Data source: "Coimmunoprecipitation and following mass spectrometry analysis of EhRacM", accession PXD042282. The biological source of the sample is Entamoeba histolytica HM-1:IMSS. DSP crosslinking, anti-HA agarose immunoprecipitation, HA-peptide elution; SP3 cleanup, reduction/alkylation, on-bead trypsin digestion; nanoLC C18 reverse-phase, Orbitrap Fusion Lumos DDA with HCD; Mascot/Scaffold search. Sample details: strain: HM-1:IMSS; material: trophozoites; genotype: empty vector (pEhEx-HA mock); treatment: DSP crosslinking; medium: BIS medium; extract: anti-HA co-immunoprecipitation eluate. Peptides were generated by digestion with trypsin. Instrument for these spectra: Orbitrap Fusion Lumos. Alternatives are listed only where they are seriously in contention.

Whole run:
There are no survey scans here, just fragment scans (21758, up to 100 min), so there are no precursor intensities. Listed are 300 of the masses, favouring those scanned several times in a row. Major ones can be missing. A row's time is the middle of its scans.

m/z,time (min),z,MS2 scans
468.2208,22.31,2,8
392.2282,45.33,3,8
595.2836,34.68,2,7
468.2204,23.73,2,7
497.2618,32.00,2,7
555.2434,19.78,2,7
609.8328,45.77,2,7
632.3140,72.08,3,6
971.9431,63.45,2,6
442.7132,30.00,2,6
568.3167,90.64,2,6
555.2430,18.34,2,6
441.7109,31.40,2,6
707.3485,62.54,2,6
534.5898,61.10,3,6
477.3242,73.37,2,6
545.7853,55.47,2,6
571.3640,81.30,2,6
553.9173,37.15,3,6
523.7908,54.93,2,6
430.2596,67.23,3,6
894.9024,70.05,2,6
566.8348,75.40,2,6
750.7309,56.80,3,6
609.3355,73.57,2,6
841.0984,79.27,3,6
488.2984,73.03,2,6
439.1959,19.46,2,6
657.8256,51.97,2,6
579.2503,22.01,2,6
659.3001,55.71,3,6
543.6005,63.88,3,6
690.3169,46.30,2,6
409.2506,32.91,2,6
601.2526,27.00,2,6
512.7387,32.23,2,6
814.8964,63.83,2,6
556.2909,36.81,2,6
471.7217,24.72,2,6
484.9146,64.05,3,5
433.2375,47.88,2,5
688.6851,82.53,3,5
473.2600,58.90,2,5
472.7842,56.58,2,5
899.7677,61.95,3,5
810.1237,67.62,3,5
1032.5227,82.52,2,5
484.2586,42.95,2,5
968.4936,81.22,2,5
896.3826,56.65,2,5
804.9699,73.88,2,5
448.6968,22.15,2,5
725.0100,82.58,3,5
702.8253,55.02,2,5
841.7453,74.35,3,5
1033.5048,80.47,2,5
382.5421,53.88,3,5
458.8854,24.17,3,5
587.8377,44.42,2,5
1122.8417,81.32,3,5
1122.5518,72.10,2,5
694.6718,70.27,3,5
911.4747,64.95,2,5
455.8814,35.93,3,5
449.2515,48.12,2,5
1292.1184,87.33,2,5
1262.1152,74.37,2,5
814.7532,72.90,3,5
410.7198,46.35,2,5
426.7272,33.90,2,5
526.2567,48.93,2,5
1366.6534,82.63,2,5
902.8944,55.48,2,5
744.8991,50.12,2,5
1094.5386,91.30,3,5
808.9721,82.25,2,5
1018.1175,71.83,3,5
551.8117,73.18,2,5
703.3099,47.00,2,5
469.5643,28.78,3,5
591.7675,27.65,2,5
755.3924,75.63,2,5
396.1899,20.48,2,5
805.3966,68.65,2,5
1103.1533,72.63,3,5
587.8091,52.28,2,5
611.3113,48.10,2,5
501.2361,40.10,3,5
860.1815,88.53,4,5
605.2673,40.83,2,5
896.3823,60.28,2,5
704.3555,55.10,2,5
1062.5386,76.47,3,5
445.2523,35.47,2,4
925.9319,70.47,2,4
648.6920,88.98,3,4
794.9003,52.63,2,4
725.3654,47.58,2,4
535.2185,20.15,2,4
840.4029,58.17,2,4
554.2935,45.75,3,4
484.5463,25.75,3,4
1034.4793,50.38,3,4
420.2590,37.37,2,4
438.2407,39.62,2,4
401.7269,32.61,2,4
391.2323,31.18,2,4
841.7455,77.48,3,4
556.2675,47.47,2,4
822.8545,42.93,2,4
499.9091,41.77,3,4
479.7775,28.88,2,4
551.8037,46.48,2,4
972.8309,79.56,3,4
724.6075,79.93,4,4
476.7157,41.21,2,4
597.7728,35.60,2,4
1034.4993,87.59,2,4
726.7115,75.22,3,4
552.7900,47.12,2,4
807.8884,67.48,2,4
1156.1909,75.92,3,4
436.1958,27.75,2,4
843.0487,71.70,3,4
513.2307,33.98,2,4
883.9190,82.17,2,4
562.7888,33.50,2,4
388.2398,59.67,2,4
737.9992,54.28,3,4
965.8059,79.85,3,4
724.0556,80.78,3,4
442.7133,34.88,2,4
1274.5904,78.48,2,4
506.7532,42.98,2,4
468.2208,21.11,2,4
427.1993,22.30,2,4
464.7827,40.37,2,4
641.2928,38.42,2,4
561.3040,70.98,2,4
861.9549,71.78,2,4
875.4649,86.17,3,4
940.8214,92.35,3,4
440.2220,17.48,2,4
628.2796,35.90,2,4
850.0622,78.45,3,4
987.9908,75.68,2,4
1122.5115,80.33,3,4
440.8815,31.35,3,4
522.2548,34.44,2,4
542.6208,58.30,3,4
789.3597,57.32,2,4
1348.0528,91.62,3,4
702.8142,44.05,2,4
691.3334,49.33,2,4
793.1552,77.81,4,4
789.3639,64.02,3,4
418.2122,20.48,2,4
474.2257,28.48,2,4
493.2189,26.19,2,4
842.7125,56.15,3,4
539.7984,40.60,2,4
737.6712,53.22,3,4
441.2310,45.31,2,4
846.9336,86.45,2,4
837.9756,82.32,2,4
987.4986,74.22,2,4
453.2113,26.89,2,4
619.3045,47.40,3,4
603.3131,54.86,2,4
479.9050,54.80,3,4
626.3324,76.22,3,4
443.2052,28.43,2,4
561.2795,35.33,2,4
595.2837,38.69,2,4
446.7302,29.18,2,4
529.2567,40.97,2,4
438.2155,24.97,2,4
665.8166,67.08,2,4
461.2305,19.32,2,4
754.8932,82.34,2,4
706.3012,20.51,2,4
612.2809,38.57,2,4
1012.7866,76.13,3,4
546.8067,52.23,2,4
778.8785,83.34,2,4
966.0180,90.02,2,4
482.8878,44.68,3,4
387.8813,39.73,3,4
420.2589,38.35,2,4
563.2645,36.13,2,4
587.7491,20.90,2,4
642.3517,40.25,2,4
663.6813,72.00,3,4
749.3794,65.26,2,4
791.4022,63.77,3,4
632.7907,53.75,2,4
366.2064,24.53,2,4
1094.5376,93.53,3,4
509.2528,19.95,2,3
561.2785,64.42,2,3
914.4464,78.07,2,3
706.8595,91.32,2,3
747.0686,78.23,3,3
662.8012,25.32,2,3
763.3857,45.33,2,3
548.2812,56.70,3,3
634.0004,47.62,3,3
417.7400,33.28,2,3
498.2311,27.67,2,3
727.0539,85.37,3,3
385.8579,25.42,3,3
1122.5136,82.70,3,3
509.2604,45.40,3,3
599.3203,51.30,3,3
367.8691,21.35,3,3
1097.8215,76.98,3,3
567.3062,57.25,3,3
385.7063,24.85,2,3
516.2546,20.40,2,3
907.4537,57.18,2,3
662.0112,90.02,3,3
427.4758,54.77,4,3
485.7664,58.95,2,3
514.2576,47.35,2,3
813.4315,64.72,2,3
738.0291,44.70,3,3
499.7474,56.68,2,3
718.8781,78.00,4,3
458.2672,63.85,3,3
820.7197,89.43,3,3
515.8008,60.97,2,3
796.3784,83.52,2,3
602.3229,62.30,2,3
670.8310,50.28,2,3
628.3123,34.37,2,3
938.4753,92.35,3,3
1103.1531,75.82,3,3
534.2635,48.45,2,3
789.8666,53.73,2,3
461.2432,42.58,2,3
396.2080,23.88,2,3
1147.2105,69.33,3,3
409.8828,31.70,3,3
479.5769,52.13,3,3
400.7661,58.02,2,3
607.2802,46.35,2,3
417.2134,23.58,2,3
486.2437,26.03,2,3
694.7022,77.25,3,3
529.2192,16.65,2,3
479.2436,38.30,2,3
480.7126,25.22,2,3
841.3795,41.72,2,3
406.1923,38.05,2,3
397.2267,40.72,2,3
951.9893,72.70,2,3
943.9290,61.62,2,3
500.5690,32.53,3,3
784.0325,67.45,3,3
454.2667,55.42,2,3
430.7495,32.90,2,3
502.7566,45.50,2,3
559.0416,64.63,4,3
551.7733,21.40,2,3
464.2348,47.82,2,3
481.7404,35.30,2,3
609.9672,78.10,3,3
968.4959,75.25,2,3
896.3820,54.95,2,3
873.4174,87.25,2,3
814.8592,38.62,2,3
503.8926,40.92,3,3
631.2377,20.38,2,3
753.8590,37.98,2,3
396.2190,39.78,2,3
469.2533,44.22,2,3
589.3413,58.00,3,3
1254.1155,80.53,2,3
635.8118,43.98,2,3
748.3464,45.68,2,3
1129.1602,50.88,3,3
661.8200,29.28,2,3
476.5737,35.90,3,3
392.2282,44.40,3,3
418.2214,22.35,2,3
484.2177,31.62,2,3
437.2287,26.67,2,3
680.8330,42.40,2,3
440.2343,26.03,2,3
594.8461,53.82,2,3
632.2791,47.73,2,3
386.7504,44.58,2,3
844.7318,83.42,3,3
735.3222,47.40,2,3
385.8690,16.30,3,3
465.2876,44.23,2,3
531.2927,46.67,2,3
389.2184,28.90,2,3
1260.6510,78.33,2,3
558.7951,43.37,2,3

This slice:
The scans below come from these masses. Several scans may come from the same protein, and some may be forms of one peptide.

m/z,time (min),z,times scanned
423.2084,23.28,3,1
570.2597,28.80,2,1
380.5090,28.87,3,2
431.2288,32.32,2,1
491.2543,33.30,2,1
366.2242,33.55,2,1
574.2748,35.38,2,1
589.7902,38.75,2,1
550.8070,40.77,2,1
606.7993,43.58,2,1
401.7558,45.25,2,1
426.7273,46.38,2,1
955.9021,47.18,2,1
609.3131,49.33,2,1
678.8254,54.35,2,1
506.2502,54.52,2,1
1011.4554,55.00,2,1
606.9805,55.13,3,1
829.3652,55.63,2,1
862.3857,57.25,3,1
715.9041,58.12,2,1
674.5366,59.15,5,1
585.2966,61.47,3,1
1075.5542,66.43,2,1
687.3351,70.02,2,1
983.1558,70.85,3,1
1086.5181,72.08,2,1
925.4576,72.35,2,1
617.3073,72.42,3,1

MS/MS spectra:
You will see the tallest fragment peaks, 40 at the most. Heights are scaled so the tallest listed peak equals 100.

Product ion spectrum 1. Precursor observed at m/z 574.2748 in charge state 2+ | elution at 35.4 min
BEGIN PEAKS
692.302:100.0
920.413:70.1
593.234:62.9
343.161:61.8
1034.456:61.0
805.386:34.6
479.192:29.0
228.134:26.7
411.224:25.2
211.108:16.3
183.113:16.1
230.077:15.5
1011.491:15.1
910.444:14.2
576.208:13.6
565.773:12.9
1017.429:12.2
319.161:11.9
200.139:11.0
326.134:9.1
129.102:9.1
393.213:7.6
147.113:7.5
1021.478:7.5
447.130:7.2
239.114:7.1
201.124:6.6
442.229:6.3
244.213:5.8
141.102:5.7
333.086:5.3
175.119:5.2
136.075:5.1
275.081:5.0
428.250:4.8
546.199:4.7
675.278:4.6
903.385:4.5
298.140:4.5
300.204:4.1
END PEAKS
Fragment assignments: 147.113 [y1], 319.161 [y3], 479.192 [y4], 593.234 [y5], 692.302 [y6], 805.386 [y7], 920.413 [y8], 1034.456 [y9], 228.134 [b2], 343.161 [b3], 129.102 [y1-H2O], 576.208 [y5-NH3], 675.278 [y6-NH3], 903.385 [y8-NH3], 1017.429 [y9-NH3], 211.108 [b2-NH3], 326.134 [b3-NH3], 200.139 [a2], 230.077 [internal ND], 275.081 [internal NC(cam)], 333.086 [internal C(cam)GD], 442.229 [internal NDIV], 447.130 [internal NC(cam)GD]
Peptide call: INDIVNC(cam)GDK
Reliability: confident
Runners-up: nothing close
From: WD repeat protein (EHI_118160, C4LZ00)

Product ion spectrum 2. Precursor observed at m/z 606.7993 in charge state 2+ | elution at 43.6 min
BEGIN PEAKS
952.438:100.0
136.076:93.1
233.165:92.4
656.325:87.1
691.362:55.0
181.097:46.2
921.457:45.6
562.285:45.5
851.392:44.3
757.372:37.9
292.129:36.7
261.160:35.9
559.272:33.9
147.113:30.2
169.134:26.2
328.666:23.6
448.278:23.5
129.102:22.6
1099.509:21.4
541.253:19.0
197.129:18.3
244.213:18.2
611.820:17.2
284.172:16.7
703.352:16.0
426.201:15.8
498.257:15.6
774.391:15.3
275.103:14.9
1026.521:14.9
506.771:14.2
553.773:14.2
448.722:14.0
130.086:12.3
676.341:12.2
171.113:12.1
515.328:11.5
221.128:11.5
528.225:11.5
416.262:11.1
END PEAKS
Fragment assignments: 147.113 [y1], 448.278 [y4], 691.362 [y7], 851.392 [y8], 426.201 [y8^2], 952.438 [y9], 1099.509 [y10], 261.160 [b2], 129.102 [y1-H2O], 130.086 [y1-NH3], 541.253 [y10-H2O^2], 233.165 [a2]
Peptide call: IFTC(cam)GADSTIK
Reliability: confident
Runners-up: nothing close
From: WD repeat protein (EHI_118160, C4LZ00)

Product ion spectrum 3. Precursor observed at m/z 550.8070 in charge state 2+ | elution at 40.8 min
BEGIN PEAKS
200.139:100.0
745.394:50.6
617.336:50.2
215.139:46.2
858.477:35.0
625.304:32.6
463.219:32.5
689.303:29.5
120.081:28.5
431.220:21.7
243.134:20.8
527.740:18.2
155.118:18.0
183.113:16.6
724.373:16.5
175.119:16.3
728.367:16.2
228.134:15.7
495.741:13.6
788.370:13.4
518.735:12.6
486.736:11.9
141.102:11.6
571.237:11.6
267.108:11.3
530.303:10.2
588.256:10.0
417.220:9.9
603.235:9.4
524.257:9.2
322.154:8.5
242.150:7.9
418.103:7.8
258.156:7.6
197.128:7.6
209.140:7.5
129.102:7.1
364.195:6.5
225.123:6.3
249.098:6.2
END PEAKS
Fragment assignments: 175.119 [y1], 417.220 [y3], 530.303 [y4], 617.336 [y5], 745.394 [y6], 858.477 [y7], 243.134 [b2], 728.367 [y6-NH3], 364.195 [y6-H2O^2], 225.123 [b2-H2O], 215.139 [a2]
Peptide call: EIIQSINQR
Reliability: confident
Runners-up: nothing close
From: WD repeat protein (EHI_118160, C4LZ00)

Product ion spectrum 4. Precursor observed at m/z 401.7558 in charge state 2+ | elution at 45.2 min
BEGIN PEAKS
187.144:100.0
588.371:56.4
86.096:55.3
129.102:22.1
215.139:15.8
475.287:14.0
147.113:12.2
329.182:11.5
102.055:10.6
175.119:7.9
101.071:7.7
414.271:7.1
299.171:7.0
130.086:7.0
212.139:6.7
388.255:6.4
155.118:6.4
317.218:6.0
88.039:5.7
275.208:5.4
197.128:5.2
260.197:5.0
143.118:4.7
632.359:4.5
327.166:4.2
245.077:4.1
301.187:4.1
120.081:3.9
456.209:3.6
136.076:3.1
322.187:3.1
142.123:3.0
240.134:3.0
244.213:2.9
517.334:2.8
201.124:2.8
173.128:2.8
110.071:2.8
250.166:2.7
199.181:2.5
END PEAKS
Fragment assignments: 147.113 [y1], 260.197 [y2], 317.218 [y3], 388.255 [y4], 475.287 [y5], 588.371 [y6], 215.139 [b2], 129.102 [y1-H2O], 130.086 [y1-NH3], 197.128 [b2-H2O], 187.144 [a2], 173.128 [internal LS-CO], 201.124 [internal LS], 329.182 [internal LSAG], 86.096 [L/I immonium]
Peptide call: TILSAGIK
Reliability: confident
Runners-up: nothing close
From: WD repeat protein (EHI_118160, C4LZ00)

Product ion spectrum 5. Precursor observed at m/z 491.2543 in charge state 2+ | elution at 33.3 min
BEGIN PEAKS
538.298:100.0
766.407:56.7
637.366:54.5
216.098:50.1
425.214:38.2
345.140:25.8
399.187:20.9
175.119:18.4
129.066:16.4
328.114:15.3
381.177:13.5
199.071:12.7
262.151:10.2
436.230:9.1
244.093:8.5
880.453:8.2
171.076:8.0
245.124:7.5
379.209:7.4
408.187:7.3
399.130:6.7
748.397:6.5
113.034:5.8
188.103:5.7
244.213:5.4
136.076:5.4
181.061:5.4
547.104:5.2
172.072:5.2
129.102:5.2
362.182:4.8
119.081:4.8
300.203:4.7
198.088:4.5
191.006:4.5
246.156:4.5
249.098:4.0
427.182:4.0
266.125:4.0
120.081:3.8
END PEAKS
Fragment assignments: 175.119 [y1], 262.151 [y2], 425.214 [y3], 538.298 [y4], 637.366 [y5], 766.407 [y6], 880.453 [y7], 216.098 [b2], 345.140 [b3], 245.124 [y2-NH3], 408.187 [y3-NH3], 748.397 [y6-H2O], 198.088 [b2-H2O], 199.071 [b2-NH3], 328.114 [b3-NH3], 427.182 [b4-NH3], 188.103 [a2], 244.093 [internal NE], 136.076 [Y immonium]
Peptide call: TNEVIYSR
Reliability: confident
Runners-up: nothing close
From: WD repeat protein (EHI_118160, C4LZ00)

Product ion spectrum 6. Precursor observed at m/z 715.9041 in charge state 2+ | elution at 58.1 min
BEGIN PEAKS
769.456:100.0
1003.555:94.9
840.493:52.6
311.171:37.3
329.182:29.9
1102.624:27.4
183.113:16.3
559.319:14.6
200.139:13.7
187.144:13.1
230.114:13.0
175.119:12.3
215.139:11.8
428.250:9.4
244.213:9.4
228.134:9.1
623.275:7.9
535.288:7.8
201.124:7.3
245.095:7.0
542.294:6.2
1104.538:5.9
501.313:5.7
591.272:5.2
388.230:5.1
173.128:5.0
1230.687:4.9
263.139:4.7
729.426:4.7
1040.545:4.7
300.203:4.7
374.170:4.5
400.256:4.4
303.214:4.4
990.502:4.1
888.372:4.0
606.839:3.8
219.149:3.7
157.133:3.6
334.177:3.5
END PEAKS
Fragment assignments: 175.119 [y1], 559.319 [y5], 769.456 [y7], 840.493 [y8], 1003.555 [y9], 1102.624 [y10], 1230.687 [y11], 201.124 [b2], 329.182 [b3], 428.250 [b4], 542.294 [y5-NH3], 606.839 [y11-H2O^2], 183.113 [b2-H2O], 311.171 [b3-H2O], 173.128 [a2], 400.256 [a4], 200.139 [internal QV-CO], 228.134 [internal QV], 230.114 [internal TQ], 263.139 [internal VY], 334.177 [internal VYA]
Peptide call: VTQVYAPLPSVTR
Reliability: confident
Runners-up: nothing close
From: WD repeat protein (EHI_118160, C4LZ00)
Likely co-fragmented peptide: TLLNNM(ox)DIIVNR, 2+, precursor 716.39. Ions: 215.139 [b2], 388.230 [y3], 501.313 [y4], 729.426 [y6], 990.502 [y8]

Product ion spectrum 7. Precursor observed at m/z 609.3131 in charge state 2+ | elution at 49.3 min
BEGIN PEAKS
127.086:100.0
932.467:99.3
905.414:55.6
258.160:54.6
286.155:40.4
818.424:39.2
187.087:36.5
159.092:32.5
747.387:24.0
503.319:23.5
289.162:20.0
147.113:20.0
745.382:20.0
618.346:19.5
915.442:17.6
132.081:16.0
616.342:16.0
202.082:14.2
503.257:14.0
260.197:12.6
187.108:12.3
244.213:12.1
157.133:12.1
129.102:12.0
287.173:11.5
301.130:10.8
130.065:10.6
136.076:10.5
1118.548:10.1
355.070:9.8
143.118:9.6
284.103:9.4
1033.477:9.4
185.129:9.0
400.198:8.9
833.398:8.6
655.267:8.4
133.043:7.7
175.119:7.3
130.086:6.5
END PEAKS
Fragment assignments: 147.113 [y1], 260.197 [y2], 503.319 [y5], 618.346 [y6], 747.387 [y7], 818.424 [y8], 932.467 [y9], 1118.548 [y10], 286.155 [b2], 400.198 [b3], 129.102 [y1-H2O], 130.086 [y1-NH3], 915.442 [y9-NH3], 258.160 [a2], 187.108 [internal SV], 301.130 [internal WN], 159.092 [W immonium]
Peptide call: VWNAEDGSVIK
Reliability: confident
Runners-up: nothing close
From: WD repeat protein (EHI_118160, C4LZ00)
Likely co-fragmented peptide: SGGIC(cam)EIVDNR, 2+, precursor 610.29. Ions: 175.119 [y1], 202.082 [b3], 289.162 [y2], 503.257 [y4], 616.342 [y5], 745.382 [y6], 905.414 [y7]

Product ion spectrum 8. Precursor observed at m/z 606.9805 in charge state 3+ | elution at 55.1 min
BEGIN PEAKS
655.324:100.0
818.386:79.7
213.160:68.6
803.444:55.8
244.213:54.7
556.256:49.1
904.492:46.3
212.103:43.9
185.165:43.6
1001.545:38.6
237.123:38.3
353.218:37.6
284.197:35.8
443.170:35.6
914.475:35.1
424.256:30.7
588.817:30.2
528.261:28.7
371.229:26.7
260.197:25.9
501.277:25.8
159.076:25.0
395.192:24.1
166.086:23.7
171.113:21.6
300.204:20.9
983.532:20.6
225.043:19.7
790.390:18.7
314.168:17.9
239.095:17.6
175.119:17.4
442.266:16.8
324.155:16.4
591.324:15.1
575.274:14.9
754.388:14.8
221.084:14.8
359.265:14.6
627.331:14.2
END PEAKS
Fragment assignments: 260.197 [y2], 359.265 [y3], 803.444 [y7], 904.492 [y8], 1001.545 [y9], 501.277 [y9^2], 443.170 [b4], 556.256 [b5], 655.324 [b6], 818.386 [b7], 983.532 [y9-H2O], 591.324 [b6-CH4SO], 754.388 [b7-CH4SO], 528.261 [a5], 627.331 [a6], 790.390 [a7], 159.076 [internal GT], 185.165 [internal IV-CO], 213.160 [internal IV]
Peptide call: M(ox)GTHIVYPTGNC(cam)IVIK
Reliability: confident
Runners-up: nothing close
From: WD repeat protein (EHI_118160, C4LZ00)

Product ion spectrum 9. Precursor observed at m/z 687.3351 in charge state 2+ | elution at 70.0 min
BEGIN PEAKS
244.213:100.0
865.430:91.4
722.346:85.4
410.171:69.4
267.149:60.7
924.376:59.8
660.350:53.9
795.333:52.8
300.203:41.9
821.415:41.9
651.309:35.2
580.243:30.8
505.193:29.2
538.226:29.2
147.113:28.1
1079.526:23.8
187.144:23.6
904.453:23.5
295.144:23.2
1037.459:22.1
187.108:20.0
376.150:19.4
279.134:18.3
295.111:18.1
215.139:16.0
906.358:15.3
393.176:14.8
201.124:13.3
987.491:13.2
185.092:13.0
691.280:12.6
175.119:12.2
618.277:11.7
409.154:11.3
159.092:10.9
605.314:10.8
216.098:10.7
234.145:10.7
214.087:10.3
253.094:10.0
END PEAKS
Fragment assignments: 147.113 [y1], 605.314 [y5], 865.430 [y7], 1079.526 [y9], 295.144 [b2], 410.171 [b3], 267.149 [a2], 376.150 [internal PYD], 505.193 [internal PYDE], 618.277 [internal PYDEI]
Peptide call: FFDVPYDEITK
Reliability: confident
Runners-up: nothing close
From: Uncharacterized protein (EHI_111210, C4M5H0)

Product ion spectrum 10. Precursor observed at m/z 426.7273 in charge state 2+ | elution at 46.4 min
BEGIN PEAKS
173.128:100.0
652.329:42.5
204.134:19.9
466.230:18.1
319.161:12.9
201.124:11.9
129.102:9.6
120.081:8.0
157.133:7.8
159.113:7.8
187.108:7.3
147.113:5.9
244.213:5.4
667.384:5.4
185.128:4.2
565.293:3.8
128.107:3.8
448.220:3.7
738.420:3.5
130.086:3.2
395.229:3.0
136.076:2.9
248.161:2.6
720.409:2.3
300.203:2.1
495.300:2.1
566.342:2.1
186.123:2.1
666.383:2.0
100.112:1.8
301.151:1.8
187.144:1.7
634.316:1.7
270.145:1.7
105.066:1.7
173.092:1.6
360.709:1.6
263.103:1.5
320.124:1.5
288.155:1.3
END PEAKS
Fragment assignments: 147.113 [y1], 204.134 [y2], 319.161 [y3], 466.230 [y4], 565.293 [y5], 652.329 [y6], 201.124 [b2], 288.155 [b3], 129.102 [y1-H2O], 130.086 [y1-NH3], 186.123 [y2-H2O], 187.108 [y2-NH3], 301.151 [y3-H2O], 448.220 [y4-H2O], 634.316 [y6-H2O], 270.145 [b3-H2O], 173.128 [a2], 263.103 [internal FD], 320.124 [internal FDG], 120.081 [F immonium]
Peptide call: SISVFDGK
Reliability: confident
Runners-up: nothing close
From: WD repeat protein (EHI_118160, C4LZ00)

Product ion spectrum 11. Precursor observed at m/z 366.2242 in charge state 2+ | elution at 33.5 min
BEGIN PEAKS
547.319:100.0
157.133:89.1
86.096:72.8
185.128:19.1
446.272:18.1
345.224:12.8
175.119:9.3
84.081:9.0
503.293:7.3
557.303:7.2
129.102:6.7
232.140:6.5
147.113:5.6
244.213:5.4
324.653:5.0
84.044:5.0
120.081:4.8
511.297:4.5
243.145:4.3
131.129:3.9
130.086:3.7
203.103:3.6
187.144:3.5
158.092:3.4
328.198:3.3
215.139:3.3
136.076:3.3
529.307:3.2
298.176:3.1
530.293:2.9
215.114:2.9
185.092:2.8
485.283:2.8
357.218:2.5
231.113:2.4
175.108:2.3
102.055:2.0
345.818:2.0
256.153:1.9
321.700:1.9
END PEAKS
Fragment assignments: 175.119 [y1], 232.140 [y2], 345.224 [y3], 446.272 [y4], 547.319 [y5], 185.128 [b2], 158.092 [y1-NH3], 215.114 [y2-NH3], 328.198 [y3-NH3], 529.307 [y5-H2O], 530.293 [y5-NH3], 321.700 [y6-H2O^2], 157.133 [a2], 357.218 [prec-H2O^2], 175.108 [internal TT-CO], 185.092 [internal TT-H2O], 187.144 [internal IT-CO], 203.103 [internal TT], 215.139 [internal IT], 86.096 [L/I immonium]
Peptide call: AITTLGR
Reliability: confident
Runners-up: nothing close
From: WD repeat protein (EHI_118160, C4LZ00)

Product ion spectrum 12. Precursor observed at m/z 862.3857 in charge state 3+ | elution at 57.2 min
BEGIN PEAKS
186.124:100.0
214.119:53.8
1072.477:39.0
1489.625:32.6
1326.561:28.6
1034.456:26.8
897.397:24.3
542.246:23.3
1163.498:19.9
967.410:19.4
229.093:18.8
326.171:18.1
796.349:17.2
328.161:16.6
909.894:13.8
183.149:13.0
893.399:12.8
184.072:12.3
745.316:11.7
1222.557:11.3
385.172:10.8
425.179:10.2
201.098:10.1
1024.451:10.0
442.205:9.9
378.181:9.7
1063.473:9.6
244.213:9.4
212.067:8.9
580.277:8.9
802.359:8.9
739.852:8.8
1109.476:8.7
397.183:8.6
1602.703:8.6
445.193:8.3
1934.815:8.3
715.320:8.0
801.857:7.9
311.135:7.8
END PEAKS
Fragment assignments: 378.181 [y3], 580.277 [y5], 796.349 [y7], 897.397 [y8], 1034.456 [y9], 1163.498 [y10], 1326.561 [y11], 1489.625 [y12], 745.316 [y12^2], 1602.703 [y13], 801.857 [y13^2], 909.894 [y15^2], 967.410 [y16^2], 1072.477 [y18^2], 214.119 [b2], 328.161 [b3], 442.205 [b4], 1063.473 [y18-H2O^2], 311.135 [b3-NH3], 425.179 [b4-NH3], 186.124 [a2], 201.098 [internal NN-CO], 229.093 [internal NN], 326.171 [internal PLD], 445.193 [internal LDTD], 542.246 [internal PLDTD], 802.359 [y13^2 iso1]
Peptide call: NVNNPLDTDIYYEHTSETTC(cam)AK
Reliability: confident
Runners-up: nothing close
From: WD repeat protein (EHI_118160, C4LZ00)

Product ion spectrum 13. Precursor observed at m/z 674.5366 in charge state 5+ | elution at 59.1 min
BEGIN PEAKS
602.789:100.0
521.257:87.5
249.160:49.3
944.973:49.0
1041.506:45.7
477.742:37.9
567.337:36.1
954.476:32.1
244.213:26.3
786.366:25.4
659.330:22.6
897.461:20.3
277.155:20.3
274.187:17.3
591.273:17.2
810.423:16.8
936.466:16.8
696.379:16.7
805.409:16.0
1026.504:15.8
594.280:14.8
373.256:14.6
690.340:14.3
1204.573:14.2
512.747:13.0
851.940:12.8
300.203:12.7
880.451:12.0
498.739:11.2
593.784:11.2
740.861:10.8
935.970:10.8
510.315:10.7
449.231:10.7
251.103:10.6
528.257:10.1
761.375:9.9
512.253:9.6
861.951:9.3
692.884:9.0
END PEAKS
Fragment assignments: 274.187 [y2], 373.256 [y3], 510.315 [y4], 567.337 [y5], 696.379 [y6], 810.423 [y7], 897.461 [y8], 449.231 [y8^2], 954.476 [y9], 477.742 [y9^2], 1041.506 [y10], 521.257 [y10^2], 1204.573 [y11], 602.789 [y11^2], 659.330 [y12^2], 740.861 [y13^2], 851.940 [b16^2], 880.451 [b17^2], 944.973 [b18^2], 1026.504 [b19^2], 936.466 [y9-H2O], 512.253 [y10-H2O^2], 512.747 [y10-NH3^2], 593.784 [y11-H2O^2], 594.280 [y11-NH3^2], 692.884 [b13-H2O^2], 935.970 [b18-H2O^2], 249.160 [internal YL-CO], 251.103 [internal YS], 277.155 [internal YL]
Peptide call: EVIEGHNKPITALANDGEYLYSGSNEGHVVR
Reliability: confident
Runners-up: nothing close
From: WD repeat protein (EHI_118160, C4LZ00)

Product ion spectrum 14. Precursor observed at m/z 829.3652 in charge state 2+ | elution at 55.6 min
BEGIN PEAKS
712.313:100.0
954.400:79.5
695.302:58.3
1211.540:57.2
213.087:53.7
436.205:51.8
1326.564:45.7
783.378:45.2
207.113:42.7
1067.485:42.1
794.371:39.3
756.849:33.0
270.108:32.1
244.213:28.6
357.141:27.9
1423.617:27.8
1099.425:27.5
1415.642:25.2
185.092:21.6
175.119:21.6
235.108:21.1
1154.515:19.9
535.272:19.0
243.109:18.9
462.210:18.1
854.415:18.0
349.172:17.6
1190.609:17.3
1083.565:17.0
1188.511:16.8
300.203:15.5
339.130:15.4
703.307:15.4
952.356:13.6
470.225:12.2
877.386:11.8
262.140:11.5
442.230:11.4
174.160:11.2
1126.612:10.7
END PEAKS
Fragment assignments: 262.140 [y2], 349.172 [y3], 436.205 [y4], 535.272 [y5], 695.302 [y6], 794.371 [y7], 954.400 [y8], 1067.485 [y9], 1154.515 [y10], 1211.540 [y11], 1326.564 [y12], 1423.617 [y13], 712.313 [y13^2], 235.108 [b2], 703.307 [y13-H2O^2], 207.113 [a2], 185.092 [internal SP], 213.087 [internal PD], 270.108 [internal PDG], 357.141 [internal SPDG], 470.225 [internal PDGSL]
Peptide call: FSPDGSLC(cam)VC(cam)VSSDK
Reliability: confident
Runners-up: nothing close
From: WD repeat protein (EHI_118160, C4LZ00)

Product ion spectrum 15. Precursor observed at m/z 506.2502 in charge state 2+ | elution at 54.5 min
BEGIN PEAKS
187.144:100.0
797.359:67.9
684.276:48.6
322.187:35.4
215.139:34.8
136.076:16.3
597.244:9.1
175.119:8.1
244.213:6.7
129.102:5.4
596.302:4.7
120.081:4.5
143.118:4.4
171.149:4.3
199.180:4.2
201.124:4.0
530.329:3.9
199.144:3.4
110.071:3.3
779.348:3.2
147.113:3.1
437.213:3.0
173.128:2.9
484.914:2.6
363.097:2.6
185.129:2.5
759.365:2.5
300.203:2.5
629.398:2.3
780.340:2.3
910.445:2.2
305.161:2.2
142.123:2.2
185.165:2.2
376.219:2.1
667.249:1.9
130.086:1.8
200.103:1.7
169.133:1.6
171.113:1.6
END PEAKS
Fragment assignments: 175.119 [y1], 322.187 [y2], 437.213 [y3], 597.244 [y4], 684.276 [y5], 797.359 [y6], 910.445 [y7], 215.139 [b2], 305.161 [y2-NH3], 667.249 [y5-NH3], 779.348 [y6-H2O], 780.340 [y6-NH3], 187.144 [a2], 173.128 [internal LS-CO], 201.124 [internal LS], 363.097 [internal SC(cam)D], 120.081 [F immonium]
Peptide call: TLLSC(cam)DFR
Reliability: confident
Runners-up: nothing close
From: WD repeat protein (EHI_118160, C4LZ00)

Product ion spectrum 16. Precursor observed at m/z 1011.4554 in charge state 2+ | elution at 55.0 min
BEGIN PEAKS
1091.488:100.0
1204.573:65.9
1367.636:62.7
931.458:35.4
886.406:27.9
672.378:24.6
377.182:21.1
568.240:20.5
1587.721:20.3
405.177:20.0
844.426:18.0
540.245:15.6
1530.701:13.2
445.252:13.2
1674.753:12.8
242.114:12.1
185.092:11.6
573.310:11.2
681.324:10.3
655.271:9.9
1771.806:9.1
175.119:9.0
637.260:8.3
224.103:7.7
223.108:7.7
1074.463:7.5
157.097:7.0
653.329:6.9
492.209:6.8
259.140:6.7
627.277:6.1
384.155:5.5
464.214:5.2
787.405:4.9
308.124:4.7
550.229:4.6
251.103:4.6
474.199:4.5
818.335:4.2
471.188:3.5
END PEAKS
Fragment assignments: 175.119 [y1], 445.252 [y4], 573.310 [y5], 672.378 [y6], 787.405 [y7], 844.426 [y8], 931.458 [y9], 1091.488 [y10], 1204.573 [y11], 1367.636 [y12], 1530.701 [y13], 1587.721 [y14], 1674.753 [y15], 1771.806 [y16], 886.406 [y16^2], 251.103 [b2], 492.209 [b5], 655.271 [b6], 818.335 [b7], 1074.463 [y10-NH3], 474.199 [b5-H2O], 637.260 [b6-H2O], 223.108 [a2], 464.214 [a5], 627.277 [a6], 157.097 [internal SP-CO], 185.092 [internal SP], 224.103 [internal PSG-H2O], 242.114 [internal PSG], 308.124 [internal SGY], 384.155 [internal GYY], 405.177 [internal PSGY], 471.188 [internal SGYY], 568.240 [internal PSGYY], 681.324 [internal PSGYYI]
Peptide call: YSPSGYYIC(cam)SGDVQGNVR
Reliability: confident
Runners-up: nothing close
From: WD repeat protein (EHI_118160, C4LZ00)

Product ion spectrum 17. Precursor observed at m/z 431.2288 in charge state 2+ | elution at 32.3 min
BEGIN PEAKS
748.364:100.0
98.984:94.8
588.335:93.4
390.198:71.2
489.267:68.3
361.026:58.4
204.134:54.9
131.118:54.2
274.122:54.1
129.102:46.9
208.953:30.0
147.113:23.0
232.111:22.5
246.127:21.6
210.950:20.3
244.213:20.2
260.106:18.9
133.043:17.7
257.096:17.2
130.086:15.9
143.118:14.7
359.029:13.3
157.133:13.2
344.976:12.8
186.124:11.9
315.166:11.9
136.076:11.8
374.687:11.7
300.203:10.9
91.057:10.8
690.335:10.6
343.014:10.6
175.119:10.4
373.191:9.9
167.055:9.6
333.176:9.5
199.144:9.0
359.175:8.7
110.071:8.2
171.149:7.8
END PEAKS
Fragment assignments: 147.113 [y1], 204.134 [y2], 333.176 [y3], 390.198 [y4], 489.267 [y5], 588.335 [y6], 748.364 [y7], 374.687 [y7^2], 274.122 [b2], 373.191 [b3], 129.102 [y1-H2O], 130.086 [y1-NH3], 186.124 [y2-H2O], 315.166 [y3-H2O], 246.127 [a2], 171.149 [internal VV-CO], 199.144 [internal VV], 232.111 [internal C(cam)V-CO], 260.106 [internal C(cam)V], 359.175 [internal C(cam)VV], 133.043 [C(cam) immonium]
Peptide call: IC(cam)VVGEGK
Reliability: confident
Runners-up: nothing close
From: WD repeat protein (EHI_118160, C4LZ00)

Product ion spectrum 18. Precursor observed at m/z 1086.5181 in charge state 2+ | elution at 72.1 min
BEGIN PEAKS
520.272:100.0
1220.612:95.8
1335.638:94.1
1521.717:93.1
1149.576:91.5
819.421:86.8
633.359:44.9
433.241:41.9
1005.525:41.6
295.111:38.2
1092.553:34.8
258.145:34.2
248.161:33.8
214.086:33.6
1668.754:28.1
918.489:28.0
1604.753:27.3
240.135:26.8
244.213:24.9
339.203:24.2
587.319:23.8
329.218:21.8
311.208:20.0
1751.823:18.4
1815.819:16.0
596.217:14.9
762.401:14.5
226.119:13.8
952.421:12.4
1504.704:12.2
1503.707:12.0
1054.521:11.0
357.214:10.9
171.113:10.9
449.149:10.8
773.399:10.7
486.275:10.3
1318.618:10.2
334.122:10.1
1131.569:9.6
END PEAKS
Fragment assignments: 248.161 [y2], 433.241 [y4], 520.272 [y5], 633.359 [y6], 762.401 [y7], 819.421 [y8], 918.489 [y9], 1005.525 [y10], 1092.553 [y11], 1149.576 [y12], 1220.612 [y13], 1335.638 [y14], 1521.717 [y15], 1668.754 [y16], 1815.819 [y17], 171.113 [b2], 258.145 [b3], 357.214 [b4], 952.421 [b8], 1131.569 [y12-H2O], 1318.618 [y14-NH3], 1503.707 [y15-H2O], 1504.704 [y15-NH3], 1604.753 [y16-CH4SO], 1751.823 [y17-CH4SO], 240.135 [b3-H2O], 339.203 [b4-H2O], 486.275 [b5-H2O], 587.319 [b6-CH4SO], 773.399 [b7-CH4SO], 329.218 [a4], 1054.521 [prec-CH4SO^2], 295.111 [internal FM(ox)], 334.122 [internal M(ox)W], 449.149 [internal M(ox)WD], 596.217 [internal FM(ox)WD]
Peptide call: LGSVFM(ox)WDAGSSVGEISGQTK
Reliability: confident
Runners-up: nothing close
From: WD repeat protein (EHI_118160, C4LZ00)

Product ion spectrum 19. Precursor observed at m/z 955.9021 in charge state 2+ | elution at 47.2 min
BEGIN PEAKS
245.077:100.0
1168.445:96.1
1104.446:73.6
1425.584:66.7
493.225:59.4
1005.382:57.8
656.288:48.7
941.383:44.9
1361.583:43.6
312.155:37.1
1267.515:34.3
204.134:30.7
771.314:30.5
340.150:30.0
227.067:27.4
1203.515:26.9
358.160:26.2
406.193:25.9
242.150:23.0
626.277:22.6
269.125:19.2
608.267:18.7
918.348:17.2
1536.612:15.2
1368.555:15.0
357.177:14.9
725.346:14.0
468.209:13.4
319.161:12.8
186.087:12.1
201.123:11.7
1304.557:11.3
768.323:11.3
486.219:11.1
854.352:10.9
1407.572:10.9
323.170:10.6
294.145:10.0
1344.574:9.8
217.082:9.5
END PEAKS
Fragment assignments: 204.134 [y2], 319.161 [y3], 406.193 [y4], 493.225 [y5], 656.288 [y6], 771.314 [y7], 918.348 [y8], 1005.382 [y9], 1168.445 [y10], 1267.515 [y11], 1368.555 [y12], 1425.584 [y13], 245.077 [b2], 358.160 [b3], 486.219 [b4], 854.352 [y8-CH4SO], 941.383 [y9-CH4SO], 1104.446 [y10-CH4SO], 1203.515 [y11-CH4SO], 1304.557 [y12-CH4SO], 1361.583 [y13-CH4SO], 1407.572 [y13-H2O], 1536.612 [y14-NH3], 768.323 [y14-H2O^2], 227.067 [b2-H2O], 340.150 [b3-H2O], 468.209 [b4-H2O], 626.277 [b6-H2O], 725.346 [b7-H2O], 217.082 [a2], 186.087 [internal QG], 201.123 [internal TV], 242.150 [internal IQ], 357.177 [internal DIQ]
Peptide call: EDIQGTVYSM(ox)DYSSDGK
Reliability: confident
Runners-up: nothing close
From: WD repeat protein (EHI_118160, C4LZ00)

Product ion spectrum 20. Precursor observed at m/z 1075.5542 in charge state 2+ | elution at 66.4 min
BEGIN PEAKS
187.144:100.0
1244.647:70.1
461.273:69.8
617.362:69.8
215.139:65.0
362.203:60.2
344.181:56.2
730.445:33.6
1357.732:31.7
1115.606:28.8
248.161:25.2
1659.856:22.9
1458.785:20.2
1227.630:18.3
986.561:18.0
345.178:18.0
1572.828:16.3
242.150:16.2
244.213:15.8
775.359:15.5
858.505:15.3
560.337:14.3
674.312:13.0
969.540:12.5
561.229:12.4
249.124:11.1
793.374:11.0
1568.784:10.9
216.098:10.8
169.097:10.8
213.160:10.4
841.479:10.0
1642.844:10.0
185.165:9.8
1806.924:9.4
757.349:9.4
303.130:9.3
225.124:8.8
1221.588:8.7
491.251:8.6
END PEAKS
Fragment assignments: 248.161 [y2], 362.203 [y3], 461.273 [y4], 560.337 [y5], 617.362 [y6], 730.445 [y7], 858.505 [y8], 986.561 [y9], 1115.606 [y10], 1244.647 [y11], 1357.732 [y12], 1458.785 [y13], 1572.828 [y14], 1659.856 [y15], 1806.924 [y16], 215.139 [b2], 344.181 [b3], 491.251 [b4], 793.374 [b7], 345.178 [y3-NH3], 841.479 [y8-NH3], 969.540 [y9-NH3], 1227.630 [y11-NH3], 674.312 [b6-H2O], 775.359 [b7-H2O], 187.144 [a2], 216.098 [internal NT], 242.150 [internal QL], 303.130 [internal SNT]
Peptide call: TIEFSNTIEEQQLGVVNTK
Reliability: confident
Runners-up: nothing close
From: WD repeat protein (EHI_118160, C4LZ00)

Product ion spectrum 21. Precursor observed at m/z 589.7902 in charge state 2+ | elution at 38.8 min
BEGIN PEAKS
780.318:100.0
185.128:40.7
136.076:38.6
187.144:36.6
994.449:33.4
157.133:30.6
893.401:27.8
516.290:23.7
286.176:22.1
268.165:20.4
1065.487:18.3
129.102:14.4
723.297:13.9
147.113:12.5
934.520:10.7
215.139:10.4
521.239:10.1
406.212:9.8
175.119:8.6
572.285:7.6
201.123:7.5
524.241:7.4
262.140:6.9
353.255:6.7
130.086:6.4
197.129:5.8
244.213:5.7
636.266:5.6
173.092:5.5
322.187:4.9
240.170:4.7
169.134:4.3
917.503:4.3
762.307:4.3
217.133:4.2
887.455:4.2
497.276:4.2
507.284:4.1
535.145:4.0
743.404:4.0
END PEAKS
Fragment assignments: 147.113 [y1], 406.212 [y3], 521.239 [y4], 636.266 [y5], 723.297 [y6], 780.318 [y7], 893.401 [y8], 994.449 [y9], 1065.487 [y10], 185.128 [b2], 286.176 [b3], 129.102 [y1-H2O], 130.086 [y1-NH3], 762.307 [y7-H2O], 524.241 [y10-H2O^2], 268.165 [b3-H2O], 157.133 [a2], 173.092 [internal AT], 187.144 [internal TL-CO], 197.129 [internal TL-H2O], 215.139 [internal TL]
Peptide call: IATLGSDDC(cam)VK
Reliability: confident
Runners-up: nothing close
From: WD repeat protein (EHI_118160, C4LZ00)

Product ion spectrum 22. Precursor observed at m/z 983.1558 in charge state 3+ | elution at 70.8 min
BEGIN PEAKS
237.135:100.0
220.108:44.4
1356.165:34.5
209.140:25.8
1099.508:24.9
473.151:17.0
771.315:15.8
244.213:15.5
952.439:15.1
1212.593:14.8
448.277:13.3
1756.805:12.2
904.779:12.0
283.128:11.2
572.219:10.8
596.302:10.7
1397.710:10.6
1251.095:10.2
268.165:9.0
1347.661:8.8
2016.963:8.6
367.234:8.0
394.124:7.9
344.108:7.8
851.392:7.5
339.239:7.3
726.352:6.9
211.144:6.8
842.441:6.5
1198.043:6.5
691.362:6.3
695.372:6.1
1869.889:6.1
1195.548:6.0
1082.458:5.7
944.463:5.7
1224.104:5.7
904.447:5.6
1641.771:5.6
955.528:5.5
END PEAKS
Compared with scan 2, this peptide measures about 1734.86 Da heavier. Recurring here: that scan's y4, y7, y8, y9 and y10.
Fragment assignments: 448.277 [y4], 691.362 [y7], 851.392 [y8], 952.439 [y9], 1099.508 [y10], 1212.593 [y11], 1397.710 [y13], 1641.771 [y15], 1756.805 [y16], 1869.889 [y17], 2016.963 [y18], 1251.095 [y23^2], 1356.165 [y25^2], 904.447 [y25^3], 237.135 [b2], 1347.661 [y25-NH3^2], 209.140 [a2], 211.144 [internal PL], 268.165 [internal PLG], 367.234 [internal PLGV], 596.302 [internal PLGVND], 904.779 [y25^3 iso1]
Peptide call: VHPLGVNDVFIDEDGKIFTC(cam)GADSTIK
Reliability: confident
Runners-up: nothing close
From: WD repeat protein (EHI_118160, C4LZ00)

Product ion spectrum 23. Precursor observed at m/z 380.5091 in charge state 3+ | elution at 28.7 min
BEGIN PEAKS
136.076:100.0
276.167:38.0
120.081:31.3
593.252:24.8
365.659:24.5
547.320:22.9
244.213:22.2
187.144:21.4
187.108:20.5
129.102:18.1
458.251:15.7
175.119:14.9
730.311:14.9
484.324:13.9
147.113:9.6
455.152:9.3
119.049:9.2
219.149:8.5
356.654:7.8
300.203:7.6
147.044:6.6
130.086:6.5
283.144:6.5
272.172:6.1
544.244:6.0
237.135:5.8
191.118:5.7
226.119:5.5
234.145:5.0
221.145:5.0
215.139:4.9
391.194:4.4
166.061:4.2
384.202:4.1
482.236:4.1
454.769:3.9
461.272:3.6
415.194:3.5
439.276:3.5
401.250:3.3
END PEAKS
Fragment assignments: 175.119 [y1], 276.167 [y2], 391.194 [y3], 593.252 [y5], 730.311 [y6], 365.659 [y6^2], 415.194 [y7^2], 356.654 [y6-H2O^2], 283.144 [a2], 237.135 [internal VH], 384.202 [internal FVH], 455.152 [internal HSDD], 120.081 [F immonium], 136.076 [Y immonium]
Peptide call: YFVHSDDTR
Reliability: confident
Runners-up: nothing close
From: WD repeat protein (EHI_118160, C4LZ00)

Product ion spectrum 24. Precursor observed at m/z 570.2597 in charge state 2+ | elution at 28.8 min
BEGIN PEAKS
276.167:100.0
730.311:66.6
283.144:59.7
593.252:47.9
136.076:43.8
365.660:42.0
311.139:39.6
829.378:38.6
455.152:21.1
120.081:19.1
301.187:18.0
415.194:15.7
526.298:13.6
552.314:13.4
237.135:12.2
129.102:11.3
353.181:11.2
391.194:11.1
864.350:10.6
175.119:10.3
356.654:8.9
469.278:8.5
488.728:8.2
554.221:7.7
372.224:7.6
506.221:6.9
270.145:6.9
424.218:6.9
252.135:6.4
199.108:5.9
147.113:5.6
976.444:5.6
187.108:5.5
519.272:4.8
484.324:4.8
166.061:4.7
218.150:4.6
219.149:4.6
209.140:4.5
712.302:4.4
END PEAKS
Same neutral mass as scan 23, in a different charge state and at about the same time. Shared peaks include scan 23's y1, y2, y3, y5, y6, y6^2 and y7^2.
Fragment assignments: 175.119 [y1], 276.167 [y2], 391.194 [y3], 506.221 [y4], 593.252 [y5], 730.311 [y6], 365.660 [y6^2], 829.378 [y7], 415.194 [y7^2], 976.444 [y8], 488.728 [y8^2], 311.139 [b2], 864.350 [b7], 712.302 [y6-H2O], 356.654 [y6-H2O^2], 283.144 [a2], 209.140 [internal VH-CO], 237.135 [internal VH], 455.152 [internal HSDD], 120.081 [F immonium], 136.076 [Y immonium]
Peptide call: YFVHSDDTR
Reliability: confident
Runners-up: nothing close
From: WD repeat protein (EHI_118160, C4LZ00)

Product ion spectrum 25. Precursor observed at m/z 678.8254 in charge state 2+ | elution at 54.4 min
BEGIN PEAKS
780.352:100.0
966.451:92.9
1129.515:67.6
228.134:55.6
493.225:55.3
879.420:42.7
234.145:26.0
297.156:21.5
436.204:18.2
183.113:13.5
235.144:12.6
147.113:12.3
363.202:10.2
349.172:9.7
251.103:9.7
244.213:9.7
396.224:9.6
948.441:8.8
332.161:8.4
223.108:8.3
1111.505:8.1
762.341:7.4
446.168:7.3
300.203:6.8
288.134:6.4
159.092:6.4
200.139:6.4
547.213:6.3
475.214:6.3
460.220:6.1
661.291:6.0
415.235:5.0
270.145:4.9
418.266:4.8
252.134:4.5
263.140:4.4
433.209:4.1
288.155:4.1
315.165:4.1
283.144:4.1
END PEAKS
Fragment assignments: 147.113 [y1], 234.145 [y2], 349.172 [y3], 436.204 [y4], 493.225 [y5], 780.352 [y7], 879.420 [y8], 966.451 [y9], 1129.515 [y10], 228.134 [b3], 475.214 [y5-H2O], 661.291 [y6-H2O], 762.341 [y7-H2O], 948.441 [y9-H2O], 1111.505 [y10-H2O], 460.220 [b5-H2O], 200.139 [a3], 223.108 [internal YS-CO], 235.144 [internal VY-CO], 251.103 [internal YS], 263.140 [internal VY], 270.145 [internal SVT-H2O], 288.134 [internal TW], 288.155 [internal SVT], 446.168 [internal WGSD], 159.092 [W immonium]
Peptide call: AGVYSVTWGSDSK
Reliability: confident
Runners-up: nothing close
From: WD repeat protein (EHI_118160, C4LZ00)

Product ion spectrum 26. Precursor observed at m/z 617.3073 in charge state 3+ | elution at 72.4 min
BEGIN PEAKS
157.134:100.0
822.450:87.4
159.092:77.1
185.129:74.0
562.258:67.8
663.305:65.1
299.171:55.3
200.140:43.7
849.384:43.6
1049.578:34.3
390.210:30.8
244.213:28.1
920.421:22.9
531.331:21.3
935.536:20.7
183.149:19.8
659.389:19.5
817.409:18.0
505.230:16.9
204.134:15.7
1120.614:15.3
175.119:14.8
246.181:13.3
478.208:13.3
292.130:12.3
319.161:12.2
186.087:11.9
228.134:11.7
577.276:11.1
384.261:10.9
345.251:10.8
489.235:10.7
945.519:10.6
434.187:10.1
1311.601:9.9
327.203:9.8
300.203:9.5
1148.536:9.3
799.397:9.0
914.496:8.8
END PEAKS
Fragment assignments: 175.119 [y1], 390.210 [y3], 562.258 [y5], 663.305 [y6], 849.384 [y7], 920.421 [y8], 1148.536 [y10], 1311.601 [y11], 185.129 [b2], 817.409 [b8], 799.397 [b8-H2O], 157.134 [a2], 489.235 [internal PIYD], 159.092 [W immonium]
Peptide call: ALSGPIYDIAWTGDSQR
Reliability: confident
Runners-up: nothing close
From: WD repeat protein (EHI_118160, C4LZ00)
Likely co-fragmented peptide: LANIYQWVVK, 2+, precursor 617.35. Ions: 246.181 [y2], 299.171 [b3], 345.251 [y3], 531.331 [y4], 659.389 [y5], 822.450 [y6], 935.536 [y7], 1049.578 [y8], 1120.614 [y9]

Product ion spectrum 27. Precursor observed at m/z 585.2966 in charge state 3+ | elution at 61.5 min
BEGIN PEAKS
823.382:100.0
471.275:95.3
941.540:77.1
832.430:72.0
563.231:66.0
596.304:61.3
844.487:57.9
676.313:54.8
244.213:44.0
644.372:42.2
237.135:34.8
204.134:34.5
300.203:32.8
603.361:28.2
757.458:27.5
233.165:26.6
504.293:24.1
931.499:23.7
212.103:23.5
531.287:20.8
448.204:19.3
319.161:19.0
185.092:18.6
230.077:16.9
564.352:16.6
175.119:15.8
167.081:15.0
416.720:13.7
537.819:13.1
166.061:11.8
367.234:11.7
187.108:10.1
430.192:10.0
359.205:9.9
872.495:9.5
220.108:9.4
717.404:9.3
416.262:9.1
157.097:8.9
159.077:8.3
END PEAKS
Relative to scan 22, the neutral mass is about 1193.58 Da lighter. The peaks in common include that scan's b2. Shifted by that mass: that scan's y13 to 204.134 (y2 here), y15 to 448.204 (y4 here), y16 to 563.231 (y5 here), y17 to 676.313 (y6 here), y18 to 823.382 (y7 here).
Fragment assignments: 204.134 [y2], 319.161 [y3], 448.204 [y4], 563.231 [y5], 676.313 [y6], 823.382 [y7], 237.135 [b2], 504.293 [b5], 603.361 [b6], 717.404 [b7], 359.205 [b7^2], 832.430 [b8], 416.720 [b8^2], 931.499 [b9], 187.108 [y2-NH3], 430.192 [y4-H2O], 157.097 [internal GV], 230.077 [internal ND], 367.234 [internal PLGV], 596.304 [internal PLGVND]
Peptide call: VHPLGVNDVFIDEDGK
Reliability: confident
Runners-up: nothing close
From: WD repeat protein (EHI_118160, C4LZ00)
Likely co-fragmented peptide: ASAPSLLDQIR, 2+, precursor 585.83. Ions: 159.077 [b2], 175.119 [y1], 416.262 [y3], 531.287 [y4], 644.372 [y5], 757.458 [y6], 844.487 [y7], 941.540 [y8]

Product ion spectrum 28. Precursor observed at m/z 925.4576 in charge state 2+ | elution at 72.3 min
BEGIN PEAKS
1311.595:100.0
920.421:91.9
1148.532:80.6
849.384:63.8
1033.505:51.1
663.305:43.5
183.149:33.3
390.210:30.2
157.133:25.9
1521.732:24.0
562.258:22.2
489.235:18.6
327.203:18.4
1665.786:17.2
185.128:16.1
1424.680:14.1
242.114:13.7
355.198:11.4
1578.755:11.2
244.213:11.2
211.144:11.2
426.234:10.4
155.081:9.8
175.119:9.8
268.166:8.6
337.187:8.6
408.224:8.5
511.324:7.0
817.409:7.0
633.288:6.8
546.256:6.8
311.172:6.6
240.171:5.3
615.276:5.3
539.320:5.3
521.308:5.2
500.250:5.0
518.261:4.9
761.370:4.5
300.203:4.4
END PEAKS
The same neutral mass as scan 26, at another charge and at about the same time. Shared peaks include that scan's y1, y3, y5, y6, y7, y8, y10 and y11.
Fragment assignments: 175.119 [y1], 390.210 [y3], 562.258 [y5], 663.305 [y6], 849.384 [y7], 920.421 [y8], 1033.505 [y9], 1148.532 [y10], 1311.595 [y11], 1424.680 [y12], 1521.732 [y13], 761.370 [y13^2], 1578.755 [y14], 1665.786 [y15], 185.128 [b2], 426.234 [b5], 539.320 [b6], 817.409 [b8], 311.172 [b4-H2O], 408.224 [b5-H2O], 521.308 [b6-H2O], 157.133 [a2], 511.324 [a6], 155.081 [internal GP], 183.149 [internal PI-CO], 211.144 [internal PI], 242.114 [internal SGP], 268.166 [internal GPI], 355.198 [internal LSGP], 489.235 [internal PIYD]
Peptide call: ALSGPIYDIAWTGDSQR
Reliability: confident
Runners-up: nothing close
From: WD repeat protein (EHI_118160, C4LZ00)

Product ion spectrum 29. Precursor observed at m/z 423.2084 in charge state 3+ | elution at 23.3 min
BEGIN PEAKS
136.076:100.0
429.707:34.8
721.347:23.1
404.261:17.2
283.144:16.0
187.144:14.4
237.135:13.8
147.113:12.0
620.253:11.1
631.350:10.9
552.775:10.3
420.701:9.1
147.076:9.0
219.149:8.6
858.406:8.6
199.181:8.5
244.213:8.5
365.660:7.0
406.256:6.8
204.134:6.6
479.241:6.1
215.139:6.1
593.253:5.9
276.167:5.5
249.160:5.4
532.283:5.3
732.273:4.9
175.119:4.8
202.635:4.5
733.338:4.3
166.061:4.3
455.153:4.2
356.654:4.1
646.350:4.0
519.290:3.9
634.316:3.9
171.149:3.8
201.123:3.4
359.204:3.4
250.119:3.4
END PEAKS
Compared with scan 23, the neutral mass is about 128.10 Da heavier. Shifted by that mass, divided by the ion's charge: scan 23's y2 to 404.261 (y3 here), y3 to 519.290 (y4 here), y5 to 721.347 (y6 here), y6 to 858.406 (y7 here), y6^2 to 429.707 (y7^2 here).
Fragment assignments: 147.113 [y1], 404.261 [y3], 202.635 [y3^2], 519.290 [y4], 634.316 [y5], 721.347 [y6], 858.406 [y7], 429.707 [y7^2], 479.241 [y8^2], 552.775 [y9^2], 420.701 [y7-H2O^2], 283.144 [a2], 237.135 [internal VH], 455.153 [internal HSDD], 136.076 [Y immonium]
Peptide call: YFVHSDDTRK
Reliability: confident
Runners-up: nothing close
From: WD repeat protein (EHI_118160, C4LZ00)

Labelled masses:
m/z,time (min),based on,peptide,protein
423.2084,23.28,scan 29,YFVHSDDTRK,WD repeat protein (C4LZ00)
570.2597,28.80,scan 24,YFVHSDDTR,WD repeat protein (C4LZ00)
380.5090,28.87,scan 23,YFVHSDDTR,WD repeat protein (C4LZ00)
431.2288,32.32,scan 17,IC(cam)VVGEGK,WD repeat protein (C4LZ00)
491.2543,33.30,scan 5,TNEVIYSR,WD repeat protein (C4LZ00)
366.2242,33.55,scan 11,AITTLGR,WD repeat protein (C4LZ00)
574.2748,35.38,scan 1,INDIVNC(cam)GDK,WD repeat protein (C4LZ00)
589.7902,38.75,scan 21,IATLGSDDC(cam)VK,WD repeat protein (C4LZ00)
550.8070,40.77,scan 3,EIIQSINQR,WD repeat protein (C4LZ00)
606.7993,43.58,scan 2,IFTC(cam)GADSTIK,WD repeat protein (C4LZ00)
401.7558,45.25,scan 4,TILSAGIK,WD repeat protein (C4LZ00)
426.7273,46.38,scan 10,SISVFDGK,WD repeat protein (C4LZ00)
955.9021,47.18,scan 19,EDIQGTVYSM(ox)DYSSDGK,WD repeat protein (C4LZ00)
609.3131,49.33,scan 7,VWNAEDGSVIK,WD repeat protein (C4LZ00)
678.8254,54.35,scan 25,AGVYSVTWGSDSK,WD repeat protein (C4LZ00)
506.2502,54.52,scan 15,TLLSC(cam)DFR,WD repeat protein (C4LZ00)
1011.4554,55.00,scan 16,YSPSGYYIC(cam)SGDVQGNVR,WD repeat protein (C4LZ00)
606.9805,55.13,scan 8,M(ox)GTHIVYPTGNC(cam)IVIK,WD repeat protein (C4LZ00)
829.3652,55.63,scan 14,FSPDGSLC(cam)VC(cam)VSSDK,WD repeat protein (C4LZ00)
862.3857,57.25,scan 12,NVNNPLDTDIYYEHTSETTC(cam)AK,WD repeat protein (C4LZ00)
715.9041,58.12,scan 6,VTQVYAPLPSVTR,WD repeat protein (C4LZ00)
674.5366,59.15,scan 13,EVIEGHNKPITALANDGEYLYSGSNEGHVVR,WD repeat protein (C4LZ00)
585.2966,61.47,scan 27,VHPLGVNDVFIDEDGK,WD repeat protein (C4LZ00)
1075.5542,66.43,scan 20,TIEFSNTIEEQQLGVVNTK,WD repeat protein (C4LZ00)
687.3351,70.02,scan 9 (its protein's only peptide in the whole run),FFDVPYDEITK,Uncharacterized protein (C4M5H0) (rests on one peptide)
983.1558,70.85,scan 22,VHPLGVNDVFIDEDGKIFTC(cam)GADSTIK,WD repeat protein (C4LZ00)
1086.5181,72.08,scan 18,LGSVFM(ox)WDAGSSVGEISGQTK,WD repeat protein (C4LZ00)
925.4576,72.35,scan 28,ALSGPIYDIAWTGDSQR,WD repeat protein (C4LZ00)
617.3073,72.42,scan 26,ALSGPIYDIAWTGDSQR,WD repeat protein (C4LZ00)

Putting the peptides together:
- Scans 1, 2, 3, 4, 5, 6, 7, 8, 10, 11, 12, 13, 14, 15, 16, 17, 18, 19, 20, 21, 22, 23, 24, 25, 26, 27, 28 and 29: 26 peptides of WD repeat protein (EHI_118160, C4LZ00). These scans cover residues 4-16, 30-85, 102-126, 129-157, 200-222, 235-247, 260-289, 313-343, 363-383, 427-435, 448-455, 479-505, 513-520 and 558-591 of its 595 residues.